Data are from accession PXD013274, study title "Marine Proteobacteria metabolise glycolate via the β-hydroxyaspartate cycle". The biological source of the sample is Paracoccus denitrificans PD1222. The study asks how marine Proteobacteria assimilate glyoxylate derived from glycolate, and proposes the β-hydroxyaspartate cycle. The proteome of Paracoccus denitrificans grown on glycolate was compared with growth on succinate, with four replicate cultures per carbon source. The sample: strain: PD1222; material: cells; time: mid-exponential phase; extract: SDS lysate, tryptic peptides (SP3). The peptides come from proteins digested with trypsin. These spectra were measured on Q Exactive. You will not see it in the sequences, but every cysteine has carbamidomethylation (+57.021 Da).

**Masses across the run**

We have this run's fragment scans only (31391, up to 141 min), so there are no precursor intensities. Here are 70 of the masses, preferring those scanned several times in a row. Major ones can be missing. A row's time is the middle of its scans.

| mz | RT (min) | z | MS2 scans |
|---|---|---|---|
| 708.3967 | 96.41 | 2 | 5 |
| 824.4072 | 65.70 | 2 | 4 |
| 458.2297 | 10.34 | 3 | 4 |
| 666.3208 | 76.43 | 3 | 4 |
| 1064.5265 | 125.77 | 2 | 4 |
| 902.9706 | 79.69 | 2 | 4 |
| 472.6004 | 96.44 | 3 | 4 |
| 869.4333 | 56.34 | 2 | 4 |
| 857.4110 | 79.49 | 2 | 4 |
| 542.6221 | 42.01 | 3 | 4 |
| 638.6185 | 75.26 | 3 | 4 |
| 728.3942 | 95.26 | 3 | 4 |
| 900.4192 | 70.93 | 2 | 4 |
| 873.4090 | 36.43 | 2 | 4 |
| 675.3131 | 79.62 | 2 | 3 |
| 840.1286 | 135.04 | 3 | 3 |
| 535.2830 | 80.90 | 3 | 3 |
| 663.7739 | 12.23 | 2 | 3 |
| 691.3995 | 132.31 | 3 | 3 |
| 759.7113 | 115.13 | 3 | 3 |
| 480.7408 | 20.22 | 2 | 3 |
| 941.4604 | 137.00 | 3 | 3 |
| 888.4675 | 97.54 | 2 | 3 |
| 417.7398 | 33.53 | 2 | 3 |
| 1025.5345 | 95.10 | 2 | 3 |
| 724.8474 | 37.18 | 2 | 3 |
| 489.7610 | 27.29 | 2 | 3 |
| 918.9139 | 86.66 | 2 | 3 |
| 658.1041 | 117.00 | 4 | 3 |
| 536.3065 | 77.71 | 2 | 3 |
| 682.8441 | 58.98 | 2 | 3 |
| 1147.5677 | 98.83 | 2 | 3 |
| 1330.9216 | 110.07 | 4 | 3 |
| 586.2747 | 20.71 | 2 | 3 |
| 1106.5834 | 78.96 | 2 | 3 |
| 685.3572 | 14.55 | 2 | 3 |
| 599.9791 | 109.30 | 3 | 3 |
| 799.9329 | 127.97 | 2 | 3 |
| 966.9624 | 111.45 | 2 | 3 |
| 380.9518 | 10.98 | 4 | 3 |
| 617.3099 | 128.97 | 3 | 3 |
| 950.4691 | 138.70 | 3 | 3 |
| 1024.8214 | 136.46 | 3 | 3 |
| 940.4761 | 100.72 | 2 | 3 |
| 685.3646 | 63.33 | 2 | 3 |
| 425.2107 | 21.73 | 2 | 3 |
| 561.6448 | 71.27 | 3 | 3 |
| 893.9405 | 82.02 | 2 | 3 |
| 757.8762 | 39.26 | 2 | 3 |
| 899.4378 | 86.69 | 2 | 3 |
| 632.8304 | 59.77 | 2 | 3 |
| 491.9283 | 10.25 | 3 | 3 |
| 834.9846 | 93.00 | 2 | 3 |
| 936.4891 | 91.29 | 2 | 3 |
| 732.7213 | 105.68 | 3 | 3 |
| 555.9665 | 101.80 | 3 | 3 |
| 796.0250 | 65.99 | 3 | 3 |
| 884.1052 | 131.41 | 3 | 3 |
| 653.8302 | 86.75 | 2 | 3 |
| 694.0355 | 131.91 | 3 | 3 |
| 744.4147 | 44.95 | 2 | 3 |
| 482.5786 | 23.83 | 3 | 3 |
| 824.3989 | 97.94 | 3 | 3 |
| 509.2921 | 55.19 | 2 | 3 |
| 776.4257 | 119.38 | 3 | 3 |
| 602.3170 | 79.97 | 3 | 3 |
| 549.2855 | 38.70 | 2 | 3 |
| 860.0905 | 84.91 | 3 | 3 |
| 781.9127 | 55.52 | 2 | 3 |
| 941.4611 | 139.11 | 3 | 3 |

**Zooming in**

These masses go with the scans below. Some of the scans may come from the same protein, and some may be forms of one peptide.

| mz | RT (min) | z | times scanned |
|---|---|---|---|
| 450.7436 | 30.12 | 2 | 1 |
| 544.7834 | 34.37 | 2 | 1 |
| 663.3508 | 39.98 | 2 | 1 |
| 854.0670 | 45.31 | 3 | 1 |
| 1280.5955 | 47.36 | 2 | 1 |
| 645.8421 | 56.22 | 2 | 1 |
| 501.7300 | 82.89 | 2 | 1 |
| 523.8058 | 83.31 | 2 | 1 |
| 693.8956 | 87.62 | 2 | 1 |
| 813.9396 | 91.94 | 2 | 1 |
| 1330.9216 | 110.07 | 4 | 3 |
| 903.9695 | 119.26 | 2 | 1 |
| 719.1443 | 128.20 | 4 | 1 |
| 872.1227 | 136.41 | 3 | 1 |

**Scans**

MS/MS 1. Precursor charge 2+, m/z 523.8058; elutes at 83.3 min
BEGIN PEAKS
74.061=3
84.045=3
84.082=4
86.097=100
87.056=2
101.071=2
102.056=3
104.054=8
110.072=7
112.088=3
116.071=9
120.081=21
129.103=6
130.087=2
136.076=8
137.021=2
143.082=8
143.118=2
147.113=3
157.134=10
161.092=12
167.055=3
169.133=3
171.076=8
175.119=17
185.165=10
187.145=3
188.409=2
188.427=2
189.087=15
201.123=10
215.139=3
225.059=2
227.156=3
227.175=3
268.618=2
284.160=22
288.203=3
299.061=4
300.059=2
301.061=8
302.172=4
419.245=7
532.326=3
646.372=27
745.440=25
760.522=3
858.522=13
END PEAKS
Peak identities:
imm L/I: 86.097
y5: 646.372
y6: 745.440
b3-18: 284.160
y1: 175.119
b2: 189.087
y7: 858.522
a2: 161.092
imm M: 104.054
b2-18: 171.076
y3: 419.245
b3: 302.172
int. TL-28: 187.145
int. TL: 215.139
imm T: 74.061
y2: 288.203
y4: 532.326
imm R-17: 112.088
imm N: 87.056
Best match: STLVNLMLR
How sure: 0.99
From: ABC transporter related protein (Pden_0739, A1B007)

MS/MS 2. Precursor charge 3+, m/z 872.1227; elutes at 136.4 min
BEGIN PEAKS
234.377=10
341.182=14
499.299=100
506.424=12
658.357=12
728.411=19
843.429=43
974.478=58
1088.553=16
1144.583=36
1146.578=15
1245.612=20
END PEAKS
Peak identities:
y4: 499.299
y8: 974.478
y7: 843.429
y10: 1144.583
y11: 1245.612
y6: 728.411
b6: 658.357
Best match: TACVLLETPGTLLTGLMDTQPQVR
How sure: 0.90
From: Putative transcriptional regulator, Crp/Fnr family (Pden_3468, A1B7P5)

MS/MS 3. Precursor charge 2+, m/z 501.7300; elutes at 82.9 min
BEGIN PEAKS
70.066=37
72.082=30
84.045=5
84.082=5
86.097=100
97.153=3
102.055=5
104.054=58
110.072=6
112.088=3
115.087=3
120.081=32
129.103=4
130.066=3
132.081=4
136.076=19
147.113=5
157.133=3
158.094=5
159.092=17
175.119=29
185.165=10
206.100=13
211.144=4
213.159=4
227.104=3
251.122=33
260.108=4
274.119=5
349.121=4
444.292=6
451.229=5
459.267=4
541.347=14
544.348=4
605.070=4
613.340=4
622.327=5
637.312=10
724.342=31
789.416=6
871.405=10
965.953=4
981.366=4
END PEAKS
Peak identities:
imm M: 104.054
a2: 251.122
imm F: 120.081
y5: 724.342
y1: 175.119
imm W: 159.092
y6: 871.405
y4: 637.312
y1-17: 158.094
int. SW: 274.119
y3: 451.229
imm E: 102.055
imm E-18: 84.045
imm R-17: 112.088
Best match: MFSWFER
How sure: 0.99
From: ABC transporter related protein (Pden_0739, A1B007)

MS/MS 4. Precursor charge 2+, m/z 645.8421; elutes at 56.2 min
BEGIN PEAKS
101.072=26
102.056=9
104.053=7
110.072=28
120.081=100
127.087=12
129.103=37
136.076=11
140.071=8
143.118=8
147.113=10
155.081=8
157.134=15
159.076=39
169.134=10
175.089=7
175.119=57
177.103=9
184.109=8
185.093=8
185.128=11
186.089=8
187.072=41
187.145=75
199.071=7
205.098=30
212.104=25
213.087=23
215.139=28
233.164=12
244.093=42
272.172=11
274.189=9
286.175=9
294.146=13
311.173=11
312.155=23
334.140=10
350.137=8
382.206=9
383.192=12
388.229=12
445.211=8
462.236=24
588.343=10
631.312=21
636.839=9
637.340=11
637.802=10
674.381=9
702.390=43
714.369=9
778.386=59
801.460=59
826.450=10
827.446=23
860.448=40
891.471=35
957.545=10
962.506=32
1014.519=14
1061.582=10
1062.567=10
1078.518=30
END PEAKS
Peak identities:
imm F: 120.081
y7: 778.386
y1: 175.119
y8: 891.471
y9: 962.506
a1: 101.072
b2-18: 212.104
b2-17: 213.087
b3-17: 312.155
y6: 631.312
b4-17: 383.192
y4: 388.229
b3-18: 311.173
precursor-17^2+: 637.340
y10: 1061.582
imm E: 102.056
precursor-18^2+: 636.839
b4-18: 382.206
Best match: QTVALFNEAAAR
How sure: 0.90

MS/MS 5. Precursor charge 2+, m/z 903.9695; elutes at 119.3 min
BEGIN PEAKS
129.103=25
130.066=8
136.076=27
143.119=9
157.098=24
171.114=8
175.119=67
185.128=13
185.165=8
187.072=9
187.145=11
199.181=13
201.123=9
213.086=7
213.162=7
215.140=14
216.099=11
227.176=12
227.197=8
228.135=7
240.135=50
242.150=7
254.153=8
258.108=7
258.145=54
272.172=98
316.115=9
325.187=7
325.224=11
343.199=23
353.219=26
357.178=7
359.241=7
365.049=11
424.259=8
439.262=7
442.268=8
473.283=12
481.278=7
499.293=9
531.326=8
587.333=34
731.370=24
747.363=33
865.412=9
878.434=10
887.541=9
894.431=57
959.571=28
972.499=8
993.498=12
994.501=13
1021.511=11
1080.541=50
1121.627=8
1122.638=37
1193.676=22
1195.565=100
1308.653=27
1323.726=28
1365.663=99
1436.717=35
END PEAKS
Peak identities:
y10: 1195.565
y12: 1365.663
y1: 175.119
y7: 894.431
b3: 258.145
y9: 1080.541
b3-18: 240.135
y13: 1436.717
y5: 587.333
y6: 747.363
y11: 1308.653
b4-18: 353.219
a2: 129.103
b2: 157.098
int. TLAG: 343.199
int. TL: 215.140
int. LA: 185.128
y8 M+1: 994.501
y8: 993.498
int. TL-28: 187.145
int. VT: 201.123
b6: 499.293
int. GI-28: 143.119
b5: 442.268
int. GI: 171.114
b5-18: 424.259
int. AGID: 357.178
y3: 359.241
int. LAG: 242.150
b6-18: 481.278
Best match: GVTLAGIDSVFCPMALR
How sure: 0.99
From: Alcohol dehydrogenase GroES domain protein (Pden_4991, A1BC07)

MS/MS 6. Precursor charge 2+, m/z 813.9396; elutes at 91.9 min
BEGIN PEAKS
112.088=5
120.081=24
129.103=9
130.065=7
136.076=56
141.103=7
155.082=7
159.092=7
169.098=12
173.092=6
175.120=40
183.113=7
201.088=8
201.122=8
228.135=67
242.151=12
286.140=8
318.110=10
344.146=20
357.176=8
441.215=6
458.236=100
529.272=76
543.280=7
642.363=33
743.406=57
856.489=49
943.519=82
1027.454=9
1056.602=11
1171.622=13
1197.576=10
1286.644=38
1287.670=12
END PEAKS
Peak identities:
y4: 458.236
y9: 943.519
y5: 529.272
b3: 228.135
y7: 743.406
y8: 856.489
y1: 175.120
y12: 1286.644
y6: 642.363
int. LDD: 344.146
y11: 1171.622
int. AP: 169.098
y10: 1056.602
int. LS: 201.122
int. LS-18: 183.113
int. PG: 155.082
int. AP-28: 141.103
y4-17: 441.215
imm R-17: 112.088
Best match: GAVLDDLSLTIAPGER
How sure: 0.99
From: ABC transporter related protein (Pden_0739, A1B007)

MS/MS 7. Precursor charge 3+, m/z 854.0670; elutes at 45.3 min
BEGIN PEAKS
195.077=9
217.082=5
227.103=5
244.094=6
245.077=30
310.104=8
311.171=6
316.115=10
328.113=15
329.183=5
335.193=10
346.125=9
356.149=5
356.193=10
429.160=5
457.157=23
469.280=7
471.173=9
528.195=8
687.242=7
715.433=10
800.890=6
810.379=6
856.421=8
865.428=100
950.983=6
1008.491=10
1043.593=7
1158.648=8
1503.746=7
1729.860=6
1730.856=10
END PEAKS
Peak identities:
y16^2+: 865.428
int. DE: 245.077
b4-18: 457.157
b3-18: 328.113
y16 M+1: 1730.856
int. DEA: 316.115
y7: 715.433
y3: 335.193
int. PEED: 471.173
b3: 346.125
y11: 1158.648
b5-18: 528.195
y16-18^2+: 856.421
y14: 1503.746
y10: 1043.593
y16: 1729.860
int. AEK-18: 311.171
int. ADG: 244.094
int. AEK: 329.183
int. TD: 217.082
int. PE: 227.103
Best match: ETDEADGIPEEDTDAEKPVALTSK
How sure: 0.90
From: Uncharacterized protein (Pden_0347, A1AYW7)

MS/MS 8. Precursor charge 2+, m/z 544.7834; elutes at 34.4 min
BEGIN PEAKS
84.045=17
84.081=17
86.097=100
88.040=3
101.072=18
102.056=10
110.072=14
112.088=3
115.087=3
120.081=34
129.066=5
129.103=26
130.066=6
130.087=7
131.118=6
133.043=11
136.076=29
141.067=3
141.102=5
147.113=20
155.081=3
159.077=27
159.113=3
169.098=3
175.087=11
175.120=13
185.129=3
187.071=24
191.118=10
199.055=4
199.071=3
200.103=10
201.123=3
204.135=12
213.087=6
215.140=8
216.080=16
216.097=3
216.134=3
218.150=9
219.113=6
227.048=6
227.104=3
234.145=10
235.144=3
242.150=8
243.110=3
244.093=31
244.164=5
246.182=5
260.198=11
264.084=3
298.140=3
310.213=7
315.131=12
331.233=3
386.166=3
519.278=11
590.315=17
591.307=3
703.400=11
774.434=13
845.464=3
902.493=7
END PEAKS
Peak identities:
imm L/I: 86.097
b3: 244.093
a2: 159.077
y1-18: 129.103
b2: 187.071
y1: 147.113
int. AG-28: 101.072
y6: 590.315
imm K-17: 84.081
y8: 774.434
b4: 315.131
y2: 260.198
y7: 703.400
y5: 519.278
int. AGA: 200.103
y10: 902.493
y1-17: 130.087
int. AG: 129.066
b5: 386.166
a3: 216.097
a1: 88.040
int. AL: 185.129
Best match: DAGAALASGDLK
How sure: 0.99
From: TIGR01620 family protein (Pden_0638, A1AZQ6)

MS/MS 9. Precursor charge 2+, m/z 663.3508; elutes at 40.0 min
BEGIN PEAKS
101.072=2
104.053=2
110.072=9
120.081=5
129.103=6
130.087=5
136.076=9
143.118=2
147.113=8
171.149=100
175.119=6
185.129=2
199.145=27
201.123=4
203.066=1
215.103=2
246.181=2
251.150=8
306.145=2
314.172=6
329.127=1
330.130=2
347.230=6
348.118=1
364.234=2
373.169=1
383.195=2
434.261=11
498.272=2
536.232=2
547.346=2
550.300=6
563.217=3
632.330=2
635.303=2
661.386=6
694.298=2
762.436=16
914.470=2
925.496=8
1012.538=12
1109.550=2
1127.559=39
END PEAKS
Peak identities:
a2: 171.149
y10: 1127.559
b2: 199.145
y7: 762.436
y9: 1012.538
y4: 434.261
imm Y: 136.076
y8: 925.496
y1: 147.113
b3: 314.172
y1-18: 129.103
y3: 347.230
y6: 661.386
y1-17: 130.087
int. IS: 201.123
y2: 246.181
y5: 547.346
y10-18: 1109.550
int. VD: 215.103
b4-18: 383.195
int. DS: 203.066
Best match: VVDSYTNISTVK
How sure: 0.99
From: ABC transporter related protein (Pden_0739, A1B007)

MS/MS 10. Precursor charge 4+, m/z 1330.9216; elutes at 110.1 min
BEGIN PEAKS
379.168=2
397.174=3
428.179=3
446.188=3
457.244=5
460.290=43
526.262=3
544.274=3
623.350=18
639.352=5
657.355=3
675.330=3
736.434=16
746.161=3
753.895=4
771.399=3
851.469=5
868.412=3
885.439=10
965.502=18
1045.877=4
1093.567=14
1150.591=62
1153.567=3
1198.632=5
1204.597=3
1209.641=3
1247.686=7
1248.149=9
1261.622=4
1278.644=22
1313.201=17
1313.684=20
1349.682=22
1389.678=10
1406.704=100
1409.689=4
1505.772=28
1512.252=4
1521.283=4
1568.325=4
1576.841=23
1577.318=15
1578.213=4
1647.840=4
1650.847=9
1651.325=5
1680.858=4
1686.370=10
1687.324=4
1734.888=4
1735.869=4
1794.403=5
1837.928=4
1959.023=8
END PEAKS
Peak identities: -
Best match: unknown

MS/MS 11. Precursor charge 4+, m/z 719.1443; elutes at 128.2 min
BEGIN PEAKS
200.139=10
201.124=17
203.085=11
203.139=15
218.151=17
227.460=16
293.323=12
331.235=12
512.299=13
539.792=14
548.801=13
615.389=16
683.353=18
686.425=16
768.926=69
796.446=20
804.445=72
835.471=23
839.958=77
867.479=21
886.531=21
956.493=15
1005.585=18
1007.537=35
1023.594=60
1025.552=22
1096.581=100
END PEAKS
Peak identities:
b11: 1096.581
y18^2+: 839.958
y17^2+: 804.445
y16^2+: 768.926
y11: 1023.594
b10-18: 1007.537
b10: 1025.552
b8: 867.479
y10: 886.531
b7: 796.446
y11-18: 1005.585
b6: 683.353
b2: 201.124
y2: 218.151
y7: 615.389
y8: 686.425
b11-18^2+: 539.792
y11^2+: 512.299
b11^2+: 548.801
y3: 331.235
y2-18: 200.139
Best match: TVMTHLIATGAVAAGDDLIHTVAGGGLLAK
How sure: 0.99
From: TIGR01620 family protein (Pden_0638, A1AZQ6)

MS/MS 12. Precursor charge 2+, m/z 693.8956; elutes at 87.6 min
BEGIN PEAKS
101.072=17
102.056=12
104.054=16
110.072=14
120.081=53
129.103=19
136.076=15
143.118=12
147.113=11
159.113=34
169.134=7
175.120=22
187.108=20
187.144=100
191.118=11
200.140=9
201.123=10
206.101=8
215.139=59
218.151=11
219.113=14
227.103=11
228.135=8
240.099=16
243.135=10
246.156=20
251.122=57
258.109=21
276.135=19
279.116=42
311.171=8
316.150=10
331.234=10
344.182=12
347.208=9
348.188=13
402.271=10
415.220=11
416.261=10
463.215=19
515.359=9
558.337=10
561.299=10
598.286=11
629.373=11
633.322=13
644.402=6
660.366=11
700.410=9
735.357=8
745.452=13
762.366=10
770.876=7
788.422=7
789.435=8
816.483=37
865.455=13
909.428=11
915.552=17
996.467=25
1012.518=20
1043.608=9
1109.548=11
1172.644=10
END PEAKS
Peak identities:
a2: 187.144
b2: 215.139
y8: 816.483
y1-18: 129.103
y9: 915.552
imm Q: 101.072
y7: 745.452
imm E: 102.056
b3: 344.182
y2: 218.151
y1: 147.113
int. ATEI: 415.220
y3: 331.234
y2-17: 201.123
y4: 402.271
y11: 1172.644
y10: 1043.608
y2-18: 200.140
y5: 515.359
y6: 644.402
Best match: TLEQVATEIALAK
How sure: 0.99
From: Alcohol dehydrogenase GroES domain protein (Pden_4991, A1BC07)
Probable co-eluting peptide: MFISFEGIDGSGK/2 at m/z 694.33, with b2 279.116, y4 348.188, y5 463.215, y7 633.322, y8 762.366, y9 909.428, y10 996.467, y11 1109.548

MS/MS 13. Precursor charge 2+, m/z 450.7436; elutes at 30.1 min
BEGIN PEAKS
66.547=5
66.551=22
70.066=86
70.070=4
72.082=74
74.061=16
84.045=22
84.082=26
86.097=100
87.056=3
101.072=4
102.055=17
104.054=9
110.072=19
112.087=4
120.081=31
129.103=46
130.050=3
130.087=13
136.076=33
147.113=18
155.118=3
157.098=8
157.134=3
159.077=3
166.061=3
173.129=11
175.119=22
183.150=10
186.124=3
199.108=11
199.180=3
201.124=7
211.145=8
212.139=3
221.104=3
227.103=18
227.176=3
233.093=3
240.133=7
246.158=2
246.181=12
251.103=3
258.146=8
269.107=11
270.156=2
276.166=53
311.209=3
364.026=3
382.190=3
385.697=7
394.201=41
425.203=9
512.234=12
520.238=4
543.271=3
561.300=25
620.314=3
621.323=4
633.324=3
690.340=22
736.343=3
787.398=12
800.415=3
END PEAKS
Peak identities:
imm L/I: 86.097
imm P: 70.066
y2: 276.166
y7^2+: 394.201
y5: 561.300
imm E-18: 84.045
y6: 690.340
y1: 175.119
int. PE: 227.103
imm E: 102.055
imm T: 74.061
y7: 787.398
int. PEGLD: 512.234
int. PE-28: 199.108
a2: 183.150
b2: 211.145
imm R-17: 112.087
Best match: LPEGLDTR
How sure: 0.95
From: Alcohol dehydrogenase GroES domain protein (Pden_4991, A1BC07)

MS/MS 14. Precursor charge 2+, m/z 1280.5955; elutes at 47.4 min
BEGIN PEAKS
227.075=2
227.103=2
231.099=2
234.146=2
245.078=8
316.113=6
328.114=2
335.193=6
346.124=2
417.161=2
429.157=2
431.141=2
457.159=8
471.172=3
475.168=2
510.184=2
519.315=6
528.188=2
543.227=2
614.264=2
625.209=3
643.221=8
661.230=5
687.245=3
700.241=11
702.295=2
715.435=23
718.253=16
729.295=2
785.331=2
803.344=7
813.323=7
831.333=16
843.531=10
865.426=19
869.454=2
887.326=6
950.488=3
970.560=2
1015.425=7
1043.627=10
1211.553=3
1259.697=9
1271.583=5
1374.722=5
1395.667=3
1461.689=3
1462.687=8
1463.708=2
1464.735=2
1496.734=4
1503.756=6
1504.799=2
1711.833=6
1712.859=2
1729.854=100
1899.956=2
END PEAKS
Same neutral mass as scan 7, at another charge, but 2 min later. Shared peaks include scan 7's b3, y3, y7, y14, y16 and y16^2+.
Peak identities:
y16: 1729.854
y7: 715.435
y16^2+: 865.426
b7: 718.253
b8: 831.333
b7-18: 700.241
y8: 843.531
y12: 1259.697
int. DE: 245.078
b4-18: 457.159
b6-18: 643.221
b8-18: 813.323
a8: 803.344
y3: 335.193
y5: 519.315
int. DEA: 316.113
y16-18: 1711.833
y14: 1503.756
y13: 1374.722
precursor-18^2+: 1271.583
b6: 661.230
y18^2+: 950.488
int. PEED: 471.172
int. PEEDTD: 687.245
b3-18: 328.114
b5-18: 528.188
y18: 1899.956
b4: 475.168
int. TDEA: 417.161
y2: 234.146
b3: 346.124
int. PE: 227.103
int. DEAD: 431.141
b2: 231.099
Best match: ETDEADGIPEEDTDAEKPVALTSK
How sure: 0.99
From: Uncharacterized protein (Pden_0347, A1AYW7)

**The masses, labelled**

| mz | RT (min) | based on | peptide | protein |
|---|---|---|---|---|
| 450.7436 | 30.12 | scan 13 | LPEGLDTR | Alcohol dehydrogenase GroES domain protein (A1BC07) |
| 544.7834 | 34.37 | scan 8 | DAGAALASGDLK | TIGR01620 family protein (A1AZQ6) |
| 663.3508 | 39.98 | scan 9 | VVDSYTNISTVK | ABC transporter related protein (A1B007) |
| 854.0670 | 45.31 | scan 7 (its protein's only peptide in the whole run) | ETDEADGIPEEDTDAEKPVALTSK | Uncharacterized protein (A1AYW7) (rests on one peptide) |
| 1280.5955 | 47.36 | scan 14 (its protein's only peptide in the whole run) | ETDEADGIPEEDTDAEKPVALTSK | Uncharacterized protein (A1AYW7) (rests on one peptide) |
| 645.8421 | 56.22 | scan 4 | QTVALFNEAAAR | - |
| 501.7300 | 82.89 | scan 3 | MFSWFER | ABC transporter related protein (A1B007) |
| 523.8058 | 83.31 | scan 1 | STLVNLMLR | ABC transporter related protein (A1B007) |
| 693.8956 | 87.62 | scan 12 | TLEQVATEIALAK | Alcohol dehydrogenase GroES domain protein (A1BC07) |
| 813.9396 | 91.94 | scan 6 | GAVLDDLSLTIAPGER | ABC transporter related protein (A1B007) |
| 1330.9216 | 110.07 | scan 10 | unassigned | - |
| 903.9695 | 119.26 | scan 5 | GVTLAGIDSVFCPMALR | Alcohol dehydrogenase GroES domain protein (A1BC07) |
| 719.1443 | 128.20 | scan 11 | TVMTHLIATGAVAAGDDLIHTVAGGGLLAK | TIGR01620 family protein (A1AZQ6) |
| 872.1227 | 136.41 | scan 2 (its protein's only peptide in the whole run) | TACVLLETPGTLLTGLMDTQPQVR | Putative transcriptional regulator, Crp/Fnr family (A1B7P5) (rests on one peptide) |

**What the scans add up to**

- Scans 1, 3, 6 and 9: 4 peptides of ABC transporter related protein (Pden_0739, A1B007). These scans cover residues 1-7, 224-235, 379-394 and 406-414 of its 613 residues.
- Scans 5, 12 and 13: 3 peptides of Alcohol dehydrogenase GroES domain protein (Pden_4991, A1BC07). These scans cover residues 113-120, 261-277 and 292-304 of its 328 residues.
- Scans 8 and 11: 2 peptides of TIGR01620 family protein (Pden_0638, A1AZQ6). These scans cover residues 159-170 and 283-312 of its 369 residues.